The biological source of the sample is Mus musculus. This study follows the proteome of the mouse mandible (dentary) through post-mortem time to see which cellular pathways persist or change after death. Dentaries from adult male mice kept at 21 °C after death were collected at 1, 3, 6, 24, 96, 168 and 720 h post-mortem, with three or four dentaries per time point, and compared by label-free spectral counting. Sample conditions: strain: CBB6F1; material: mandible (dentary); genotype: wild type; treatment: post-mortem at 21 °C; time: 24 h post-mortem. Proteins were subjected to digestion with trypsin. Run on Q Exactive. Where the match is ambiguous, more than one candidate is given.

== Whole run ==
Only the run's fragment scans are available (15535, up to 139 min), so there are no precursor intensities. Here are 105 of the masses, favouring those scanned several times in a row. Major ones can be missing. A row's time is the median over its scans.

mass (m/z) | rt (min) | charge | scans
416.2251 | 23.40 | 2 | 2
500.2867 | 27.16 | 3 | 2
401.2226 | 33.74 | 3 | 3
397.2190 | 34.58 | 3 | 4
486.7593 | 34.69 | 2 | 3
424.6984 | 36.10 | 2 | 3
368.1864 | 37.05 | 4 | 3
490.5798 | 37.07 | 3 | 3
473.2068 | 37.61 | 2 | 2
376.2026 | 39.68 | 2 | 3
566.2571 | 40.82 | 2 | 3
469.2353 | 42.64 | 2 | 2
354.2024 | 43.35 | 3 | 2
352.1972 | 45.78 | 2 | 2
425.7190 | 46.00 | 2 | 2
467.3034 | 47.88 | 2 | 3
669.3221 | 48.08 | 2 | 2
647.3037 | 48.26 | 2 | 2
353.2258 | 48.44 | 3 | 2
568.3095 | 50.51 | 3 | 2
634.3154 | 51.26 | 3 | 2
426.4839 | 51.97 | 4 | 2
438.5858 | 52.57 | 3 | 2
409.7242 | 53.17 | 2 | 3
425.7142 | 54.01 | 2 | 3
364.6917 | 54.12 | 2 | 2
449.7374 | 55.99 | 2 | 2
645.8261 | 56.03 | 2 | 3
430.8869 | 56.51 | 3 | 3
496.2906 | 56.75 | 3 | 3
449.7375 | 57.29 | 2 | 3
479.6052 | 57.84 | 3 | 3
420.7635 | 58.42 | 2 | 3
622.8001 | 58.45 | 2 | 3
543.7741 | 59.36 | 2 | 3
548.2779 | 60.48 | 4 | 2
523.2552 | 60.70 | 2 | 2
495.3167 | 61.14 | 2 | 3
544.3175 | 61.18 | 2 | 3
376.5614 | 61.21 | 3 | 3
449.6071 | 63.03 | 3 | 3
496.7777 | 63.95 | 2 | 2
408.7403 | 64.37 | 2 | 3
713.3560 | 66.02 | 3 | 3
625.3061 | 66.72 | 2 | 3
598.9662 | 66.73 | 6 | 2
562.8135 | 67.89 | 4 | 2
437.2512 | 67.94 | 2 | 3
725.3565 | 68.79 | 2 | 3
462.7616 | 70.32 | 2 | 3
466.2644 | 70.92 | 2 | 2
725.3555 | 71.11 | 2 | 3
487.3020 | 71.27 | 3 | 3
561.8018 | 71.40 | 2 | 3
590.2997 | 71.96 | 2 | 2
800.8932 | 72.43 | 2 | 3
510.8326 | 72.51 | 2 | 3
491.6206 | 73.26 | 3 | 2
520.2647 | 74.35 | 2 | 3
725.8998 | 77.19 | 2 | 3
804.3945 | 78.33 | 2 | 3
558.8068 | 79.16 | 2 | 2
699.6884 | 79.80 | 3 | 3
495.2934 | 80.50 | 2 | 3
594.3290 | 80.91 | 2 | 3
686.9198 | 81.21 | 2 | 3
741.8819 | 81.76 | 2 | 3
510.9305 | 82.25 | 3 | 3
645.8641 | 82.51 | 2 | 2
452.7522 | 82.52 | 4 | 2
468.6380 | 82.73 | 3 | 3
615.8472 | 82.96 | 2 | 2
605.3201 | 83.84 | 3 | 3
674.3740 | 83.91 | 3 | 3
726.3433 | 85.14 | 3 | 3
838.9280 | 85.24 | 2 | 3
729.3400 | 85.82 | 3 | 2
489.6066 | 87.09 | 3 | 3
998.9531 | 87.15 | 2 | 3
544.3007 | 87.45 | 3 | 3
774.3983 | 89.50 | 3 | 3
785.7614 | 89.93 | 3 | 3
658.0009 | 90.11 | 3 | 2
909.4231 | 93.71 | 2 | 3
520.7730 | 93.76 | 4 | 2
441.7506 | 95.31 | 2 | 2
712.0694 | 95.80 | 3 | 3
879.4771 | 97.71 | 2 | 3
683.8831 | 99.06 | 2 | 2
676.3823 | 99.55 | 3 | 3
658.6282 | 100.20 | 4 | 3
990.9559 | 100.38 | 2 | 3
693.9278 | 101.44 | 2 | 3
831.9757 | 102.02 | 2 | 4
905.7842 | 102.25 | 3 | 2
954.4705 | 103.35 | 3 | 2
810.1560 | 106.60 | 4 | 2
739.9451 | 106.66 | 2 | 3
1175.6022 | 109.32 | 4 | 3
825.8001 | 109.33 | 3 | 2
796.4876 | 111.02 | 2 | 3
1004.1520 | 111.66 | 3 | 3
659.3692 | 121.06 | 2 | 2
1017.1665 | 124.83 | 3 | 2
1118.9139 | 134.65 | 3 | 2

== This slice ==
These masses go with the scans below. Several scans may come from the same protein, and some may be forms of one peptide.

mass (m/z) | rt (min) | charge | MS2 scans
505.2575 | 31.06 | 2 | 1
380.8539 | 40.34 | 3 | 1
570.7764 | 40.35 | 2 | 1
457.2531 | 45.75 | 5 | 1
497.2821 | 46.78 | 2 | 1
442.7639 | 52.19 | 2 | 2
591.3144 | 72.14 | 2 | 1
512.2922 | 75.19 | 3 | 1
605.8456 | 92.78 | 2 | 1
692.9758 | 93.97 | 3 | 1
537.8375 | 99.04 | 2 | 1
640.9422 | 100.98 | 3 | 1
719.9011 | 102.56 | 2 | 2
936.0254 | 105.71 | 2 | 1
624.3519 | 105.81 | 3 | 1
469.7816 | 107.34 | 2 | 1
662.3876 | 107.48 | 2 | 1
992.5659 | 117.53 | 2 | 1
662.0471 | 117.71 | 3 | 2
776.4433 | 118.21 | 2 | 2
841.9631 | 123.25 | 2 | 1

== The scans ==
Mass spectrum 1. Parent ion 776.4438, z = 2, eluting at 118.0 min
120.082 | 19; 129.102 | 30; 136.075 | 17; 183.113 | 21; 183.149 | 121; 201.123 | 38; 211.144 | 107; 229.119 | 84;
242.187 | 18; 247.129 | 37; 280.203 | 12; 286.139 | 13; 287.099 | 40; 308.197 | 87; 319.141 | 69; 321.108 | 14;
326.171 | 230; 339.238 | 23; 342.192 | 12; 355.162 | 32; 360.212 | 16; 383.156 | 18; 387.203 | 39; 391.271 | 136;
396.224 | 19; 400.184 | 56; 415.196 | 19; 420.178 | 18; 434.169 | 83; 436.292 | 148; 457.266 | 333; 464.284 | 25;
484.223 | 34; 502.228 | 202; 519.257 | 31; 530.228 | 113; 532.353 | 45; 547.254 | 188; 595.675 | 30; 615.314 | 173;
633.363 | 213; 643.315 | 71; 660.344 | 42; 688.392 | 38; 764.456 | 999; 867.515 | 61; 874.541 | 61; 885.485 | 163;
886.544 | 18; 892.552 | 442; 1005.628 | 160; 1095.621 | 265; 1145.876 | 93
Top candidate: LDGNFLKPPIPLDL, 99%
Source protein: Prolargin (Prelp, Q9JK53)
Fragment assignments:
mz,ion
764.46,y7
892.55,y8
457.27,y4
1095.62,b10
326.17,internal-PLD
633.36,internal-PPIPLD
547.25,b5
885.49,b8
1005.63,y9
436.29,internal-LKPP
183.15,internal-PI-CO
530.23,b5-NH3
211.14,internal-PI
308.20,internal-PPI
229.12,b2
434.17,internal-DGNF
643.32,b6-NH3
319.14,internal-GNF
874.54,y8-H2O
400.18,b4
287.10,internal-DGN
201.12,a2
247.13,y2
519.26,a5
339.24,internal-LKP
120.08,imm(F)
383.16,b4-NH3
242.19,internal-LK
360.21,y3
286.14,b3

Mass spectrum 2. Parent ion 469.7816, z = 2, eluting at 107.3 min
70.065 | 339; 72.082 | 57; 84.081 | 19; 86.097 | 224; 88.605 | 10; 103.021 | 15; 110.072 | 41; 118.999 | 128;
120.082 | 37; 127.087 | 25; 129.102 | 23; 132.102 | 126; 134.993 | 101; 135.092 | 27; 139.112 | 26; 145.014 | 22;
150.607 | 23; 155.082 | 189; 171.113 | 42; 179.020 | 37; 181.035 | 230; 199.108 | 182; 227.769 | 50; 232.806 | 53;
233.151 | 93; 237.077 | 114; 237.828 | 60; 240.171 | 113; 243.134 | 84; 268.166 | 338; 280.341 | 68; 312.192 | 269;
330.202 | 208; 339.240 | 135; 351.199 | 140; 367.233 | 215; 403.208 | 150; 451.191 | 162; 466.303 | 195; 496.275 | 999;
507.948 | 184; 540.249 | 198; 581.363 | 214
Top candidate: PGIVELPTL, 99%
Source protein: NADH dehydrogenase [ubiquinone] 1 alpha subcomplex subunit 8 (Ndufa8, Q9DCJ5)
Fragment assignments:
mz,ion
496.28,b5
70.07,imm(P)
268.17,b3
312.19,y3-H2O
86.10,imm(L/I)
367.23,b4
330.20,y3
155.08,b2
199.11,internal-PT
339.24,a4
132.10,y1
240.17,a3
233.15,y2
243.13,internal-EL
72.08,imm(V)
171.11,internal-GI
127.09,a2

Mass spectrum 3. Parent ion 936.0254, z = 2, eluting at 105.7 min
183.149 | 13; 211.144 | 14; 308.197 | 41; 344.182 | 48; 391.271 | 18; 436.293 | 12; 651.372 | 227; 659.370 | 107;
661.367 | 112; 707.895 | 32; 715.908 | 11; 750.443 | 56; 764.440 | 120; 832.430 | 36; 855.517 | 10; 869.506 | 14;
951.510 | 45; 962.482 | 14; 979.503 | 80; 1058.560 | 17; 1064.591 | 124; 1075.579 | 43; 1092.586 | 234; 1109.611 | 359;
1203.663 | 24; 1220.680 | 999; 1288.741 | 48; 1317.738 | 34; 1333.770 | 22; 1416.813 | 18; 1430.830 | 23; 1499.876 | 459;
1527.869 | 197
Top candidate: YLRLDGNFLKPPIPLD, 99%
Source protein: Prolargin (Prelp, Q9JK53)
Fragment assignments:
mz,ion
1220.68,b10
1499.88,a13
1092.59,b9
651.37,y6
1527.87,b13
1064.59,a9
764.44,b13^2
661.37,b5
659.37,b11^2
979.50,b8
344.18,y3
951.51,a8
308.20,internal-PPI
832.43,b7
1317.74,b11
707.90,b12^2
1203.66,b10-NH3
211.14,internal-PI
869.51,b15^2
962.48,b8-NH3
183.15,internal-PI-CO
436.29,internal-LKPP

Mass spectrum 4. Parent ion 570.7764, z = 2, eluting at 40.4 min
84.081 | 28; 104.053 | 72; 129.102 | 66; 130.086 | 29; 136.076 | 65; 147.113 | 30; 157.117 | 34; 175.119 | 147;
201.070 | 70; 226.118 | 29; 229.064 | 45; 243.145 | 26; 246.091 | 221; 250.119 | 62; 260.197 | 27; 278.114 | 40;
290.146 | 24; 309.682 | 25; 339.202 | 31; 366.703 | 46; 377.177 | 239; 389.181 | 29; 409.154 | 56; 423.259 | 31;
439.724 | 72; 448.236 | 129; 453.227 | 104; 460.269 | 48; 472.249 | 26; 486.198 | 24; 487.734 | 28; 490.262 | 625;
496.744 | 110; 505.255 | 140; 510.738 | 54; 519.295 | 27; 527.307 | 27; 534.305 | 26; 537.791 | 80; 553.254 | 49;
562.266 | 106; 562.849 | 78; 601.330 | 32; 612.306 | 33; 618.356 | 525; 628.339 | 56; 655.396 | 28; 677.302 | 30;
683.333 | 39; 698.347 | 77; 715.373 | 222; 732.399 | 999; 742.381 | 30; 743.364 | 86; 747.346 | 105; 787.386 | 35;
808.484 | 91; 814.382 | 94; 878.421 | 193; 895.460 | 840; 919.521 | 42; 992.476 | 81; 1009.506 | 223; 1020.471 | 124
Top candidate: MNYNKLSDR, 99%
Source protein: Prolargin (Prelp, Q9JK53)
Fragment assignments:
mz,ion
732.40,y6
895.46,y7
490.26,y4
618.36,y5
377.18,y3
1009.51,y8
715.37,y6-NH3
246.09,b2
175.12,y1
505.26,y8^2
448.24,y7^2
496.74,y8-NH3^2
562.27,precursor-NH3^2
747.35,b6-NH3
992.48,y8-NH3
104.05,imm(M)
439.72,y7-NH3^2
136.08,imm(Y)
250.12,internal-NY-CO
409.15,b3
366.70,y6^2
229.06,b2-NH3
278.11,internal-NY
601.33,y5-NH3
84.08,imm(K-NH3)
519.30,internal-YNKL
472.25,y4-H2O
243.15,internal-NK
309.68,y5^2
290.15,y2

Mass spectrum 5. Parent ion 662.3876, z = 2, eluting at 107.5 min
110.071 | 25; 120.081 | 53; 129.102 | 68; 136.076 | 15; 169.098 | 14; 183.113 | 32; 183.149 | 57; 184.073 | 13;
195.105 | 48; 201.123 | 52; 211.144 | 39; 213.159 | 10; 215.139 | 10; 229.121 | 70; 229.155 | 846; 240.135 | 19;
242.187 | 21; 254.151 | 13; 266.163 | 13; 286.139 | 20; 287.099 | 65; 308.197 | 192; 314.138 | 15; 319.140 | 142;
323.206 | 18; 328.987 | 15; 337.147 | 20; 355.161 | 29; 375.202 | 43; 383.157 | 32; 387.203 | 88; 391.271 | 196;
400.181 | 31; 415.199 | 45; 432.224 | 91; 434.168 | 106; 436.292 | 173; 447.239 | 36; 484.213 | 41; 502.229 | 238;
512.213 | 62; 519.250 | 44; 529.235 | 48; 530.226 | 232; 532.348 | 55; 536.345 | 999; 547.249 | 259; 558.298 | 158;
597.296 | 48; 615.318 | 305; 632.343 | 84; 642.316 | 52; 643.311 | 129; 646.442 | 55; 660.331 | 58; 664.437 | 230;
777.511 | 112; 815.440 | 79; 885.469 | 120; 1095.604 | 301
Against scan 1, the neutral mass is about 228.11 Da lighter. Recurring here: scan 1's b2, b3, b4, b5, b8 and b10. Shifted by that mass: that scan's y4 to 229.16 (y2 here), y7 to 536.35 (y5 here), y8 to 664.44 (y6 here), y9 to 777.51 (y7 here).
Top candidate: LDGNFLKPPIPL, 99%
Source protein: Prolargin (Prelp, Q9JK53)
Fragment assignments:
mz,ion
536.35,y5
229.16,y2
1095.60,b10
547.25,b5
530.23,b5-NH3
664.44,y6
308.20,internal-PPI
436.29,internal-LKPP
319.14,internal-GNF
643.31,b6-NH3
885.47,b8
777.51,y7
434.17,internal-DGNF
432.22,internal-GNFL
229.12,b2
287.10,internal-DGN
660.33,b6
120.08,imm(F)
642.32,b6-H2O
201.12,a2
529.24,b5-H2O
519.25,a5
375.20,internal-NFL
211.14,y2-H2O
383.16,b4-NH3
400.18,b4
242.19,internal-LK
286.14,b3
323.21,internal-KPP

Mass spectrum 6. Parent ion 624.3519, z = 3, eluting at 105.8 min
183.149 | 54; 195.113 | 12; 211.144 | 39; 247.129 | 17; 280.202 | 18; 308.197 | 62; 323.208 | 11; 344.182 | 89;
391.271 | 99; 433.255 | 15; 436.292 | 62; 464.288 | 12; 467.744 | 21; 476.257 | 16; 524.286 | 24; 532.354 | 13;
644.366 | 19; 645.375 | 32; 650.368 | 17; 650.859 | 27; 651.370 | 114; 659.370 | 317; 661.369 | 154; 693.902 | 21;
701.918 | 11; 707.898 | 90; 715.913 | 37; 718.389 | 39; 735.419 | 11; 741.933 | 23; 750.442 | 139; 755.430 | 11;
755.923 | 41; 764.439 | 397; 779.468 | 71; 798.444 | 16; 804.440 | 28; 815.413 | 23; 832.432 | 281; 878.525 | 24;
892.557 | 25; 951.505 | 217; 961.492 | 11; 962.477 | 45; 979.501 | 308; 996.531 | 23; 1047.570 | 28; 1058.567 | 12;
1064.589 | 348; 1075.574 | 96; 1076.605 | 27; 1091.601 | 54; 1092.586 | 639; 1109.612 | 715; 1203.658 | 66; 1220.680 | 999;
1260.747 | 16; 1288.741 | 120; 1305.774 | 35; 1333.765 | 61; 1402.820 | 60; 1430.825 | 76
Same neutral mass as scan 3, in a different charge state and at about the same time. Shared peaks include scan 3's b8, b9, b10, b11^2, b12^2, b13^2, y3 and y6.
Top candidate: YLRLDGNFLKPPIPLD, 99%
Source protein: Prolargin (Prelp, Q9JK53)
Fragment assignments:
mz,ion
1220.68,b10
1092.59,b9
764.44,b13^2
1064.59,a9
659.37,b11^2
979.50,b8
832.43,b7
951.51,a8
661.37,b5
651.37,y6
707.90,b12^2
344.18,y3
779.47,y7
1203.66,b10-NH3
308.20,internal-PPI
436.29,internal-LKPP
183.15,internal-PI-CO
962.48,b8-NH3
755.92,b13-NH3^2
718.39,b6
211.14,internal-PI
804.44,a7
650.86,b11-NH3^2
892.56,y8
815.41,b7-NH3
247.13,y2
650.37,b11-H2O^2
433.26,b3
195.11,internal-PP
323.21,internal-KPP
755.43,b13-H2O^2
961.49,b8-H2O

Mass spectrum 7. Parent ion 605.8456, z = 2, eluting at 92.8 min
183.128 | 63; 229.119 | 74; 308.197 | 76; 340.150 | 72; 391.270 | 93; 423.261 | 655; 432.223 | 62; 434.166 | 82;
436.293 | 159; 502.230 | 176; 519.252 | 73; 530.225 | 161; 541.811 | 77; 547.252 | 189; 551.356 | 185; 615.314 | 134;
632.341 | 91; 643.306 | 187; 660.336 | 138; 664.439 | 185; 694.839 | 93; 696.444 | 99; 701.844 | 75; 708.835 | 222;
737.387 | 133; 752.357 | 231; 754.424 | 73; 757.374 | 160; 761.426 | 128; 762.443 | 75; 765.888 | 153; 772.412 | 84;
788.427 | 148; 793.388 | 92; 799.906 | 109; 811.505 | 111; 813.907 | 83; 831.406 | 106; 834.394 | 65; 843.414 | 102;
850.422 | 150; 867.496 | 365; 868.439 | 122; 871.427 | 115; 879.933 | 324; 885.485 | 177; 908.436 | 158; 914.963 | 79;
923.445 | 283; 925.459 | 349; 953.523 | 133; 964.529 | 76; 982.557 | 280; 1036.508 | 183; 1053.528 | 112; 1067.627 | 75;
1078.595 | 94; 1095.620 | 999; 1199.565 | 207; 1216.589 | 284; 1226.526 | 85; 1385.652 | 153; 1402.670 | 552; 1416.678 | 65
Compared with scan 5, this peptide measures about 113.08 Da lighter. Recurring here: scan 5's b2, b5, b6, b8 and b10. Moved by the same mass: scan 5's y5 to 423.26 (y4 here), y6 to 551.36 (y5 here), y7 to 664.44 (y6 here).
Top candidate: LDGNFLKPPIP, 99%
Source protein: Prolargin (Prelp, Q9JK53)
Fragment assignments:
mz,ion
1095.62,b10
423.26,y4
547.25,b5
643.31,b6-NH3
551.36,y5
664.44,y6
885.49,b8
530.23,b5-NH3
436.29,internal-LKPP
788.43,b7
660.34,b6
811.51,y7
1078.60,b10-NH3
632.34,a6
434.17,internal-DGNF
964.53,b9-H2O
308.20,y3-H2O
1067.63,a10
229.12,b2
432.22,internal-GNFL

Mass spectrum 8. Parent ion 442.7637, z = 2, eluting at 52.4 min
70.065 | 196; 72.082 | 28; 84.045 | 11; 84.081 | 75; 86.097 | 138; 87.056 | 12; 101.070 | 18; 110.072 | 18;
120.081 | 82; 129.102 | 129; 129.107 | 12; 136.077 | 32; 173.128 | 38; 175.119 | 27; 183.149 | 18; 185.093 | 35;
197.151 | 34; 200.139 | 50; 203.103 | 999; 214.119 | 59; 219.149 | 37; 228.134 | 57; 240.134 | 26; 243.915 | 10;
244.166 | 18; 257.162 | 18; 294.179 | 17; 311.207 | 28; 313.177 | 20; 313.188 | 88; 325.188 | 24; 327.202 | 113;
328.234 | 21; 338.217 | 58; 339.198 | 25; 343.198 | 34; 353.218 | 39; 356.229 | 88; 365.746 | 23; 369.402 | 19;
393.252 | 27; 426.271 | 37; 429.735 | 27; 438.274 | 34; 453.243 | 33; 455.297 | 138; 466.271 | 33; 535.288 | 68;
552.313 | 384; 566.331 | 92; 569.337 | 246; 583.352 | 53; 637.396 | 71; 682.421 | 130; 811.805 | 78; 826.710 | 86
Top candidate: KQVVNIPS, 98%
Source protein: Small ribosomal subunit protein uS4 (Rps9, Q6ZWN5)
Fragment assignments:
mz,ion
203.10,y2
552.31,b5-NH3
569.34,b5
70.07,imm(P)
455.30,b4
86.10,imm(L/I)
682.42,b6
327.20,internal-QVV
356.23,b3
313.19,internal-VVN
84.08,imm(K-NH3)
214.12,internal-VN
338.22,b3-H2O
228.13,internal-QV
200.14,internal-QV-CO
426.27,internal-VVNI
219.15,b4-H2O^2
185.09,y2-H2O
438.27,b4-NH3
72.08,imm(V)
240.13,b2-NH3
339.20,b3-NH3
325.19,internal-NIP
328.23,a3
101.07,imm(Q)
257.16,b2
87.06,imm(N)
84.05,imm(Q-NH3)

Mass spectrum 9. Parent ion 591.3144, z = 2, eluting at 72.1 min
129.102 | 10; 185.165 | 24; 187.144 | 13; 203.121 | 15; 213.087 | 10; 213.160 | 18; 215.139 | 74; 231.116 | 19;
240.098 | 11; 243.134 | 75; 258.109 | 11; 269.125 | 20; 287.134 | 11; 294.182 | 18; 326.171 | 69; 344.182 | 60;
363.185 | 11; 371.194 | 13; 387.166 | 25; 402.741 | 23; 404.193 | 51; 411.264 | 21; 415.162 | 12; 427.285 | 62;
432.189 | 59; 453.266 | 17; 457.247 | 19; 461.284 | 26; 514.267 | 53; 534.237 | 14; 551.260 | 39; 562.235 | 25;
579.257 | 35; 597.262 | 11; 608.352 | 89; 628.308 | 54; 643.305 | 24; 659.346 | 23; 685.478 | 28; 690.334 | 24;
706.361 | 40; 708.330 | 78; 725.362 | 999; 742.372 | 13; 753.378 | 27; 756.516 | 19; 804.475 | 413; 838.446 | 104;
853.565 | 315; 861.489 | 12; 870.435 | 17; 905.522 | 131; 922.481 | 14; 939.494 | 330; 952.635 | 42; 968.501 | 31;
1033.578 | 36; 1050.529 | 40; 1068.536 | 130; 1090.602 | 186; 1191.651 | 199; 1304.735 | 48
Top candidate: IETIPNGYFK, 99%
Source protein: Prolargin (Prelp, Q9JK53)
Fragment assignments:
mz,ion
725.36,y6
939.49,y8
1068.54,y9
838.45,y7
708.33,y6-NH3
243.13,b2
215.14,a2
326.17,b3-H2O
344.18,b3
432.19,internal-PNGY
628.31,y5
514.27,y4
1050.53,y9-H2O
579.26,internal-PNGYF
269.13,internal-PNG
457.25,y3
294.18,y2
870.44,b8-H2O
363.19,y6^2
129.10,y1-H2O

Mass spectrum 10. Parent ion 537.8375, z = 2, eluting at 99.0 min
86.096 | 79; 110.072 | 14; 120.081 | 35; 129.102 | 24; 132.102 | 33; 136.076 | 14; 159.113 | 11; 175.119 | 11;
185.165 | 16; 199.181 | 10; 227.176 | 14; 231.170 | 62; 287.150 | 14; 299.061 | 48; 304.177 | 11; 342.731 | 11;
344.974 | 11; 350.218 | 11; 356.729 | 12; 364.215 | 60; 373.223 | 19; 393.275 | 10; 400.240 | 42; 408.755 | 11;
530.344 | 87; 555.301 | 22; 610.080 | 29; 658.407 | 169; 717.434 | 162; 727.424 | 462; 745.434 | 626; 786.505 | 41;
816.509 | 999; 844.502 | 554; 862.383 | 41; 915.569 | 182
Top candidate: FRLLQSVVI, 99%
Source protein: Prolargin (Prelp, Q9JK53)
Fragment assignments:
mz,ion
816.51,a7
745.43,b6
844.50,b7
727.42,b6-H2O
658.41,b5
530.34,b4
86.10,imm(L/I)
231.17,y2
364.22,b6-H2O^2
400.24,b3-NH3
120.08,imm(F)
132.10,y1
373.22,b6^2
227.18,internal-LL
287.15,b2-NH3
304.18,b2
199.18,internal-LL-CO

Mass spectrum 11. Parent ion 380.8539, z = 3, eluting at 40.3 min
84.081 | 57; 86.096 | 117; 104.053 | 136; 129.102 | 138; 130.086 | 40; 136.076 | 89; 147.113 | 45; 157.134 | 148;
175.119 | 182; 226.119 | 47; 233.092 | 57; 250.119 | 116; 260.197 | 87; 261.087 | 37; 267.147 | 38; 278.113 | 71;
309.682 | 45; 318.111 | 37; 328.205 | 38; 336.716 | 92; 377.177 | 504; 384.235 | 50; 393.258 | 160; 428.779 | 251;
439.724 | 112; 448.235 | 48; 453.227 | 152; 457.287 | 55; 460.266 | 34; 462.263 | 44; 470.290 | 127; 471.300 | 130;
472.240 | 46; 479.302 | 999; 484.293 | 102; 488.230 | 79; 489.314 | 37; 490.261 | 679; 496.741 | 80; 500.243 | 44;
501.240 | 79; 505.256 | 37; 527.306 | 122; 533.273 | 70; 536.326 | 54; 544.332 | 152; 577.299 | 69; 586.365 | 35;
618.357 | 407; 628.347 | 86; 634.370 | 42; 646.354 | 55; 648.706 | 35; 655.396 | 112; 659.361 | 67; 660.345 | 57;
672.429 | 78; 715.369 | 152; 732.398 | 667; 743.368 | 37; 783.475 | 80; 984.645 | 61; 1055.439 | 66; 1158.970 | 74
The same neutral mass as scan 4, in a different charge state and at about the same time. The peaks in common include scan 4's y1, y3, y4, y5, y5^2, y6, y7^2 and y8^2.
Top candidate: MNYNKLSDR, 99%
Source protein: Prolargin (Prelp, Q9JK53)
Fragment assignments:
mz,ion
490.26,y4
732.40,y6
377.18,y3
618.36,y5
175.12,y1
715.37,y6-NH3
104.05,imm(M)
86.10,imm(L/I)
250.12,internal-NY-CO
439.72,y7-NH3^2
136.08,imm(Y)
496.74,y8-NH3^2
278.11,internal-NY
84.08,imm(K-NH3)
448.24,y7^2
309.68,y5^2
505.26,y8^2

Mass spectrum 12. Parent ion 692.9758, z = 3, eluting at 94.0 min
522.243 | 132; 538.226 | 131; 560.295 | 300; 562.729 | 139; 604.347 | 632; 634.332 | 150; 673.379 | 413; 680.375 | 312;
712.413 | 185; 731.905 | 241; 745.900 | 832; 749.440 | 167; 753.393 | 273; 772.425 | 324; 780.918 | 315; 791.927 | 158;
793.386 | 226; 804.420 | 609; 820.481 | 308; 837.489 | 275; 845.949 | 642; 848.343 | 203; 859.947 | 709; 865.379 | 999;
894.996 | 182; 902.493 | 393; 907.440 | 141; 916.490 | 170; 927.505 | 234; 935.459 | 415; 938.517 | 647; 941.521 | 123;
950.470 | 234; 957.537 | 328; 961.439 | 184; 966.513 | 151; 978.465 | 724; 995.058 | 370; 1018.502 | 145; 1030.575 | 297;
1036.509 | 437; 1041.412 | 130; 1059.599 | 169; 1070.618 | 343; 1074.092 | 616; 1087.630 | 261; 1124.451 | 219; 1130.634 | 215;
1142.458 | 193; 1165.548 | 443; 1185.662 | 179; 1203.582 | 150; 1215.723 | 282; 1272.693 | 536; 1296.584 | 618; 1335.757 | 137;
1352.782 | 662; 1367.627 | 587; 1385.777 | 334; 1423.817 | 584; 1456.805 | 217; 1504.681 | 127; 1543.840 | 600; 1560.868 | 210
Top candidate: PSQMEHAMETMMLTFHR, 99%
Source protein: Protein S100-A10 (S100a10, P08207)
Fragment assignments:
mz,ion
1296.58,y10
804.42,y6
1367.63,y11
1165.55,y9
1036.51,y8
935.46,y7
673.38,y5
560.30,y4
1124.45,b10-H2O
1142.46,b10
1018.50,y8-H2O
562.73,b10-H2O^2
1041.41,b9
1504.68,y12

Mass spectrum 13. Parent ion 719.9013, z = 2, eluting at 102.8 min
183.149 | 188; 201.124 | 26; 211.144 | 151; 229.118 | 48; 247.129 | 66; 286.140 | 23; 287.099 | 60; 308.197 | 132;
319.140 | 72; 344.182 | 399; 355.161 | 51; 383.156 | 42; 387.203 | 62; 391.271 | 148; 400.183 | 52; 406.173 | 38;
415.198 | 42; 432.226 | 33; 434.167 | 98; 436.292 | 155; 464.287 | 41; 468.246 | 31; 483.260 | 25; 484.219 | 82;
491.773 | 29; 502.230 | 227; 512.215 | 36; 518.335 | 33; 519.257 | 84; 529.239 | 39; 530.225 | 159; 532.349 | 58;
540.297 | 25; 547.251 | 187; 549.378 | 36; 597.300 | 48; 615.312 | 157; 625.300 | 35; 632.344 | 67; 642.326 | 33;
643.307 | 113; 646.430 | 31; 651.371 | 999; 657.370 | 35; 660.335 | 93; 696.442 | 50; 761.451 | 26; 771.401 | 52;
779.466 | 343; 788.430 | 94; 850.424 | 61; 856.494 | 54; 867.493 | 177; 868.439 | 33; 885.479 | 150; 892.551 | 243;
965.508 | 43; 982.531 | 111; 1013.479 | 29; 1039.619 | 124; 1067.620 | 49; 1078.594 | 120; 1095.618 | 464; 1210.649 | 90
Against scan 1, the neutral mass is about 113.09 Da lighter. Shared peaks include scan 1's b2, b3, b4, b5, b8 and b10. Moved by the same mass: scan 1's y3 to 247.13 (y2 here), y4 to 344.18 (y3 here), y7 to 651.37 (y6 here), y8 to 779.47 (y7 here), y9 to 892.55 (y8 here).
Top candidate: LDGNFLKPPIPLD, 99%
Source protein: Prolargin (Prelp, Q9JK53)
Fragment assignments:
mz,ion
651.37,y6
1095.62,b10
344.18,y3
779.47,y7
892.55,y8
183.15,internal-PI-CO
547.25,b5
530.23,b5-NH3
436.29,internal-LKPP
211.14,internal-PI
885.48,b8
308.20,internal-PPI
1039.62,y9
1078.59,b10-NH3
643.31,b6-NH3
982.53,b9
434.17,internal-DGNF
788.43,b7
660.34,b6
519.26,a5
319.14,internal-GNF
632.34,a6
247.13,y2
287.10,internal-DGN
400.18,b4
771.40,b7-NH3
1067.62,a10
229.12,b2
965.51,b9-NH3
383.16,b4-NH3
529.24,b5-H2O
642.33,b6-H2O
518.34,internal-PPIPL
432.23,internal-GNFL
491.77,b9^2
761.45,y7-H2O
201.12,a2
483.26,b9-NH3^2
286.14,b3

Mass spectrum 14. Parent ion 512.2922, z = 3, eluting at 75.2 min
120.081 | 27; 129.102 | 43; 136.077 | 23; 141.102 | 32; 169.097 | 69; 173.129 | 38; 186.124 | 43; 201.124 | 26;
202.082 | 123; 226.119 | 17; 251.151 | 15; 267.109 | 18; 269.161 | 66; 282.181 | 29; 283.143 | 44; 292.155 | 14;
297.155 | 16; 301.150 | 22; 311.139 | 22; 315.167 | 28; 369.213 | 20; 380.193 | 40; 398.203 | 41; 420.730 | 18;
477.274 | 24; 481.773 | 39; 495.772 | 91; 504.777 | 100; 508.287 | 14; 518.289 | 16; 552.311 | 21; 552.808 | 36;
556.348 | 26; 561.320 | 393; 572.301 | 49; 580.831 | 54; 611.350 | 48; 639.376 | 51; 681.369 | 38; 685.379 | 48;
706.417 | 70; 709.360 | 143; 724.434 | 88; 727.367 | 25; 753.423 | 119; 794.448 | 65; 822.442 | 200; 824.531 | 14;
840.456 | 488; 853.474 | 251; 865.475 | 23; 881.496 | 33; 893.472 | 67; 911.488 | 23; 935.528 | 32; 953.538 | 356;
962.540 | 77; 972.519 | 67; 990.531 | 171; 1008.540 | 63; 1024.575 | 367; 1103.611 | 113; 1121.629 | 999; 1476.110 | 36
Top candidate: ISNVPAISNKLEHL, 99%
Source protein: Prolargin (Prelp, Q9JK53)
Fragment assignments:
mz,ion
1121.63,y10
840.46,y7
561.32,y10^2
1024.58,b10
953.54,y8
822.44,y7-H2O
202.08,internal-SN
753.42,y6
1103.61,y10-H2O
169.10,internal-PA
269.16,y2
639.38,y5
611.35,internal-PAISNK
398.20,y3
380.19,y3-H2O
173.13,a2
552.81,y10-NH3^2
935.53,y8-H2O
141.10,internal-PA-CO
282.18,internal-PAI
315.17,b3
201.12,b2
477.27,y8^2
301.15,internal-SNV
552.31,y10-H2O^2
369.21,internal-PAIS
420.73,y7^2
267.11,internal-EH
297.16,b3-H2O
251.15,y2-H2O
508.29,internal-KLEH

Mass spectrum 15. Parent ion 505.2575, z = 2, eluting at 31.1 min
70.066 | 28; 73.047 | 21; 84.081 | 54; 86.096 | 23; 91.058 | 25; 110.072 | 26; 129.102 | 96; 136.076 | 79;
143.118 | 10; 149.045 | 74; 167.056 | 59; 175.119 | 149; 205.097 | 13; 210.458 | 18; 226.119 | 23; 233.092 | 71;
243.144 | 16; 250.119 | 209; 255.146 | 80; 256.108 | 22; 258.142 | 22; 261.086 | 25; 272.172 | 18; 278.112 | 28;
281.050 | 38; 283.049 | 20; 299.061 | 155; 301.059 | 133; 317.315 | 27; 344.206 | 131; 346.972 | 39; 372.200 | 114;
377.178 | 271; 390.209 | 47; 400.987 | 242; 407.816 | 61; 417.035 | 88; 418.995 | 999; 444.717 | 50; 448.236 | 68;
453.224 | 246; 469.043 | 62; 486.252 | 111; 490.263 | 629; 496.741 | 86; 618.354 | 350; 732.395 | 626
Relative to scan 4, the neutral mass is about 131.04 Da lighter. The peaks in common include scan 4's y1, y3, y4, y5, y6 and y7^2. Moved by the same mass: that scan's b3 to 278.11 (b2 here).
Top candidate: NYNKLSDR, 99%
Source protein: Prolargin (Prelp, Q9JK53)
Fragment assignments:
mz,ion
490.26,y4
732.40,y6
618.35,y5
377.18,y3
250.12,a2
175.12,y1
496.74,precursor-NH3^2
136.08,imm(Y)
448.24,y7^2
84.08,imm(K-NH3)
278.11,b2
261.09,b2-NH3
86.10,imm(L/I)
243.14,internal-NK

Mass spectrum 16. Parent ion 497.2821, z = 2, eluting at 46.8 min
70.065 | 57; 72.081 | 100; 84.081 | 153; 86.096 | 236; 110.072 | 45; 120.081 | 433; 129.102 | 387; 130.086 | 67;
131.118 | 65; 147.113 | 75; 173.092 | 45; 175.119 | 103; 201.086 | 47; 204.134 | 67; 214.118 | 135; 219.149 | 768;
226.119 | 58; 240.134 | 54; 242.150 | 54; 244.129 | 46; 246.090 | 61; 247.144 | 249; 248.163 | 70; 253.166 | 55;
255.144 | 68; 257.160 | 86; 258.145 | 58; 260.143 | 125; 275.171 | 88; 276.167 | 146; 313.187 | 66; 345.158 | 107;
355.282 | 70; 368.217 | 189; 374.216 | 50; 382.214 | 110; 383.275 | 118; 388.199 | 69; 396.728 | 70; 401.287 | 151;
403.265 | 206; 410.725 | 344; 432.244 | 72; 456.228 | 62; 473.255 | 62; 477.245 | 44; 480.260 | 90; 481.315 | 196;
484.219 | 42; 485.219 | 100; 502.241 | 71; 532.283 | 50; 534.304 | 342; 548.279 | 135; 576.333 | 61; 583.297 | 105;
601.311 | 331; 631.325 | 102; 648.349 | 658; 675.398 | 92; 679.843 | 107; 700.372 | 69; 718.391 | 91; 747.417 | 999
Top candidate: FVVNMKQK, 99%
Source protein: Protein S100-A10 (S100a10, P08207)
Fragment assignments:
mz,ion
747.42,y6
219.15,a2
648.35,y5
120.08,imm(F)
129.10,y1-H2O
534.30,y4
247.14,b2
403.27,y3
84.08,imm(K-NH3)
214.12,internal-VN
260.14,internal-MK
345.16,internal-VNM
631.33,y5-NH3
72.08,imm(V)
275.17,y2
257.16,y2-H2O
147.11,y1
502.24,internal-NMKQ
388.20,internal-MKQ
130.09,y1-NH3
313.19,internal-VVN
473.26,internal-VNMK
246.09,internal-NM
258.15,y2-NH3
374.22,y6^2

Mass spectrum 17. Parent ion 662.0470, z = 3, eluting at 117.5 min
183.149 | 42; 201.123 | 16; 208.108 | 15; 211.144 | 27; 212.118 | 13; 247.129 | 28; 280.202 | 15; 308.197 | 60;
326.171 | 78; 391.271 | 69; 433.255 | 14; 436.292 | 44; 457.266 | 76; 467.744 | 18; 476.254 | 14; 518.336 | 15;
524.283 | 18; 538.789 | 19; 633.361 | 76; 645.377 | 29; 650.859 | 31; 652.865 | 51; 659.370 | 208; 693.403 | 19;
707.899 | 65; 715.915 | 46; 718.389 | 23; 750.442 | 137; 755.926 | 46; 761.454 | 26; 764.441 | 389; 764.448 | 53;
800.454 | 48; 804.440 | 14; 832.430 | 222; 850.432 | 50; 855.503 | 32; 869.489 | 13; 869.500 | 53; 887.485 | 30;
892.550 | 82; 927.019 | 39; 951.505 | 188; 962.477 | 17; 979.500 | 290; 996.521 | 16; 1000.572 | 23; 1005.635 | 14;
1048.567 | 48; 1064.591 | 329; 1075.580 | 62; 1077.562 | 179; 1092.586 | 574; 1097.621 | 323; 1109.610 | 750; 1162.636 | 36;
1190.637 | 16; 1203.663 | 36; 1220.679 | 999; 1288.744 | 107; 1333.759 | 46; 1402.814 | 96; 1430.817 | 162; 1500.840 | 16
Against scan 3, this peptide measures about 113.08 Da heavier. Shared peaks include that scan's b7, b8, b9, b10, b11^2, b12^2, b13^2 and b15^2. Shifted by that mass: scan 3's y3 to 457.27 (y4 here), y6 to 764.45 (y7 here).
Top candidate: YLRLDGNFLKPPIPLDL, 99%
Source protein: Prolargin (Prelp, Q9JK53)
Fragment assignments:
mz,ion
1220.68,b10
1092.59,b9
764.44,b13^2
1064.59,a9
979.50,b8
832.43,b7
659.37,b11^2
951.51,a8
892.55,y8
326.17,internal-PLD
633.36,internal-PPIPLD
457.27,y4
707.90,b12^2
308.20,internal-PPI
869.50,b15^2
764.45,y7
755.93,b13-NH3^2
436.29,internal-LKPP
183.15,internal-PI-CO
927.02,b16^2
1203.66,b10-NH3
650.86,b11-NH3^2
247.13,y2
211.14,internal-PI
718.39,b6
962.48,b8-NH3
518.34,internal-PPIPL
433.26,b3
804.44,a7
1005.64,y9

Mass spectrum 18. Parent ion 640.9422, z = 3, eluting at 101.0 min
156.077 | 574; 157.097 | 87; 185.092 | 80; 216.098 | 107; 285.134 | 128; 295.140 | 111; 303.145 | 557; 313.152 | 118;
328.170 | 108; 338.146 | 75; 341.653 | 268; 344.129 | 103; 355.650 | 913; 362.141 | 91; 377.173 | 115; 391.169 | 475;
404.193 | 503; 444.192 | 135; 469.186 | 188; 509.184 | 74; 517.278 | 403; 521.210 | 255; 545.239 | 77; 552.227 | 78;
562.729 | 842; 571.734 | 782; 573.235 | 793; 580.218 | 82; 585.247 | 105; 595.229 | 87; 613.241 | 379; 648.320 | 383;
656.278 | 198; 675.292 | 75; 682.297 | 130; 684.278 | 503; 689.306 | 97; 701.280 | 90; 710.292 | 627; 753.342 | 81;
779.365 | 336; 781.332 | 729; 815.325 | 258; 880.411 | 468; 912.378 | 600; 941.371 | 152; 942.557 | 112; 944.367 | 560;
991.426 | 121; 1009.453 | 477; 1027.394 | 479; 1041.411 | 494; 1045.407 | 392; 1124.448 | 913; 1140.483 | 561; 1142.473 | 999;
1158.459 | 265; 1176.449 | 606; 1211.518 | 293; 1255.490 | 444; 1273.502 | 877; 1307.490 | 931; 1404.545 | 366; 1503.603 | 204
Relative to scan 12, the neutral mass is about 156.10 Da lighter. Recurring here: that scan's b9 and b10. Shifted by that mass: that scan's y4 to 404.19 (y3 here), y5 to 517.28 (y4 here), y6 to 648.32 (y5 here), y7 to 779.37 (y6 here), y8 to 880.41 (y7 here).
Top candidate: PSQMEHAMETMMLTFH, 99%
Source protein: Protein S100-A10 (S100a10, P08207)
Fragment assignments:
mz,ion
1142.47,b10
355.65,b6^2
1124.45,b10-H2O
1273.50,b11
562.73,b10-H2O^2
573.24,b5
571.73,b10^2
781.33,b7
710.29,b6
912.38,b8
156.08,y1
1140.48,y9
303.15,y2
404.19,y3
1041.41,b9
1009.45,y8
391.17,b7^2
880.41,y7
1255.49,b11-H2O
517.28,y4
648.32,y5
1404.55,b12
779.37,y6
1211.52,y10
521.21,b9^2
469.19,internal-MEHA
444.19,b4
682.30,a6
285.13,y2-H2O
313.15,b3
295.14,b3-H2O
216.10,internal-SQ
344.13,internal-MET-H2O
362.14,internal-MET
157.10,a2
185.09,b2
545.24,a5
338.15,internal-EHA

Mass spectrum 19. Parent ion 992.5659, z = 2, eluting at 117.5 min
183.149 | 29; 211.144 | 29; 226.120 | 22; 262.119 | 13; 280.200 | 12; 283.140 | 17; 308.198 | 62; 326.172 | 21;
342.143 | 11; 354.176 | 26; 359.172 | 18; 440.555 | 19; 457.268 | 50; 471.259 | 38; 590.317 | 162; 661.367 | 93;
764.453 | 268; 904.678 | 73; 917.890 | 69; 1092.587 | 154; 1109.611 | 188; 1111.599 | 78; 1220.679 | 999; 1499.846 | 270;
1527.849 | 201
The same neutral mass as scan 17, at another charge and at about the same time. The peaks in common include scan 17's b9, b10, y4 and y7.
Top candidate: YLRLDGNFLKPPIPLDL, 85%
Source protein: Prolargin (Prelp, Q9JK53)
Fragment assignments:
mz,ion
1220.68,b10
764.45,y7
1527.85,b13
1092.59,b9
661.37,b5
308.20,internal-PPI
457.27,y4
183.15,internal-PI-CO
211.14,internal-PI
326.17,internal-PLD
262.12,internal-NF

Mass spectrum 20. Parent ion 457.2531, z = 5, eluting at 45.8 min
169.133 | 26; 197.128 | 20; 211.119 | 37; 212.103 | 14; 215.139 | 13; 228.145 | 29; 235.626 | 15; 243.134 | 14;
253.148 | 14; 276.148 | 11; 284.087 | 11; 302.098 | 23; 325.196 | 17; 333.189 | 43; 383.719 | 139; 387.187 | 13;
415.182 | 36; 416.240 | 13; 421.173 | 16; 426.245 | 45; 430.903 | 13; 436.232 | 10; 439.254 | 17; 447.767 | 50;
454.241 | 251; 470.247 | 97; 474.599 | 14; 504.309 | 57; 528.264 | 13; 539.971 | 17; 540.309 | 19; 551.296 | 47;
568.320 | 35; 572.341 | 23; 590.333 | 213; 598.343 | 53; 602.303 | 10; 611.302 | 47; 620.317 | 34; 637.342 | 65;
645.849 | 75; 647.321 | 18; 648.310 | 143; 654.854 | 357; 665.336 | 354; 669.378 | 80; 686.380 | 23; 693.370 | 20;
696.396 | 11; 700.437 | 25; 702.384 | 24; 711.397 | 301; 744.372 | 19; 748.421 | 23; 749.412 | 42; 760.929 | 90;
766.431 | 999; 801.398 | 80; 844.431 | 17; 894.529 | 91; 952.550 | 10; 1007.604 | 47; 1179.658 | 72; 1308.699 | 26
Top candidate: ARPEPNPVIEGDLKPAKHGTR, 99%
Source protein: NADH dehydrogenase [ubiquinone] 1 alpha subcomplex subunit 8 (Ndufa8, Q9DCJ5)
Fragment assignments:
mz,ion
766.43,y7
654.85,y12^2
665.34,b6
711.40,y13^2
454.24,b4
590.33,y11^2
648.31,b6-NH3
383.72,y7^2
470.25,y4
894.53,y8
760.93,y14^2
669.38,y6
645.85,y12-H2O^2
1179.66,y11
637.34,a6
504.31,y9^2
598.34,y5
447.77,y8^2
551.30,b5
1007.60,y9
611.30,internal-PVIEGD
426.25,a4
333.19,y3
749.41,y7-NH3
211.12,b2-NH3
415.18,internal-IEGD
228.15,b2
169.13,internal-PV-CO
1308.70,y12
702.38,y13-H2O^2
748.42,y7-H2O
302.10,internal-EGD
197.13,internal-PV
540.31,y15^3 iso1
744.37,b7-H2O
647.32,b6-H2O
439.25,y8-NH3^2
325.20,b3
844.43,b8-NH3
539.97,y15^3
235.63,y4^2
474.60,y13^3
243.13,internal-IE
212.10,internal-PN
215.14,internal-IE-CO
284.09,internal-EGD-H2O
276.15,b5^2
436.23,b4-H2O

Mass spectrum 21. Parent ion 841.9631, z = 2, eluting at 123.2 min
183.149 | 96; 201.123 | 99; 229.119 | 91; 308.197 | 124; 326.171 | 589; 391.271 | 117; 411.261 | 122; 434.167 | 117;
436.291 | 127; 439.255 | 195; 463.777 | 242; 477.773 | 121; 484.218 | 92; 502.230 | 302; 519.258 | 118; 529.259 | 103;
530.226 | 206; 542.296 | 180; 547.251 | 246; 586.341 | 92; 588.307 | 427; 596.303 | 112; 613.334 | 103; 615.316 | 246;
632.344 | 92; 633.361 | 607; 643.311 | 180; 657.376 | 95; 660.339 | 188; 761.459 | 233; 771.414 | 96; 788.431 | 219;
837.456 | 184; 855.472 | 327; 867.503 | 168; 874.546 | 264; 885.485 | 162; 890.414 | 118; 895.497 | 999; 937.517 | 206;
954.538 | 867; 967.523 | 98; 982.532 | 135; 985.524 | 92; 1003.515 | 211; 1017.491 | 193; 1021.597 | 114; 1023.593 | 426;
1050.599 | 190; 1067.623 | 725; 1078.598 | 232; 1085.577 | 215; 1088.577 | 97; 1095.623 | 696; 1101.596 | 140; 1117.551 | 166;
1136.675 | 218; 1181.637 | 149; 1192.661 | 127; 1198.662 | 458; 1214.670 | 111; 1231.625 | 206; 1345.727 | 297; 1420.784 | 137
Relative to scan 1, the neutral mass is about 131.04 Da heavier. The peaks in common include that scan's b2, b5, b8 and b10. Shifted by that mass: that scan's y4 to 588.31 (y5 here), y7 to 895.50 (y8 here), y8 to 1023.59 (y9 here), y9 to 1136.68 (y10 here).
Top candidate: LDGNFLKPPIPLDLM, 99%
Source protein: Prolargin (Prelp, Q9JK53)
Fragment assignments:
mz,ion
895.50,y8
954.54,a9
1067.62,a10
1095.62,b10
633.36,internal-PPIPLD
326.17,internal-PLD
588.31,y5
1023.59,y9
547.25,b5
1078.60,b10-NH3
788.43,b7
1136.68,y10
530.23,b5-NH3
439.26,internal-IPLD
660.34,b6
643.31,b6-NH3
885.49,b8
1420.78,b13
982.53,b9
436.29,internal-LKPP
308.20,internal-PPI
519.26,a5
434.17,internal-DGNF
201.12,a2
632.34,a6
229.12,b2

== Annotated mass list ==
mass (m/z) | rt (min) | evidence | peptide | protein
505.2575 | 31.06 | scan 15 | NYNKLSDR | Prelp
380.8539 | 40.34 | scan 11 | MNYNKLSDR | Prelp
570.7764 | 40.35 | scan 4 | MNYNKLSDR | Prelp
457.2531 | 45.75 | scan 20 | ARPEPNPVIEGDLKPAKHGTR | Ndufa8
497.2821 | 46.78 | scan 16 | FVVNMKQK | S100a10
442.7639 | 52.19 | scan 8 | KQVVNIPS | Rps9
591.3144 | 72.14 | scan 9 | IETIPNGYFK | Prelp
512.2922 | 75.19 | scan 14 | ISNVPAISNKLEHL | Prelp
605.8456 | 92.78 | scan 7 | LDGNFLKPPIP | Prelp
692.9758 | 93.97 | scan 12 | PSQMEHAMETMMLTFHR | S100a10
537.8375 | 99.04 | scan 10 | FRLLQSVVI | Prelp
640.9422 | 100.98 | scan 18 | PSQMEHAMETMMLTFH | S100a10
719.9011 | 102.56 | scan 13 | LDGNFLKPPIPLD | Prelp
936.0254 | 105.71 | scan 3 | YLRLDGNFLKPPIPLD | Prelp
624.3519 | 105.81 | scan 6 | YLRLDGNFLKPPIPLD | Prelp
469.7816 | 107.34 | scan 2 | PGIVELPTL | Ndufa8
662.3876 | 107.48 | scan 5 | LDGNFLKPPIPL | Prelp
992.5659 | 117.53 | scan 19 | YLRLDGNFLKPPIPLDL | Prelp
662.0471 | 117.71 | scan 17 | YLRLDGNFLKPPIPLDL | Prelp
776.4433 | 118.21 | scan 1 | LDGNFLKPPIPLDL | Prelp
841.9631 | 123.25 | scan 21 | LDGNFLKPPIPLDLM | Prelp

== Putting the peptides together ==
- Scans 1, 3, 4, 5, 6, 7, 9, 10, 11, 13, 14, 15, 17, 19 and 21: 12 peptides of Prolargin (Prelp, Q9JK53). These scans cover residues 250-259, 269-277, 299-312, 350-367 and 370-378 of its 378 residues.
- Scans 2 and 20: 2 peptides of NADH dehydrogenase [ubiquinone] 1 alpha subcomplex subunit 8 (Ndufa8, Q9DCJ5). These scans cover residues 2-10 and 146-166 of its 172 residues.
- Scans 12, 16 and 18: 3 peptides of Protein S100-A10 (S100a10, P08207). These scans cover residues 2-18 and 87-94 of its 97 residues.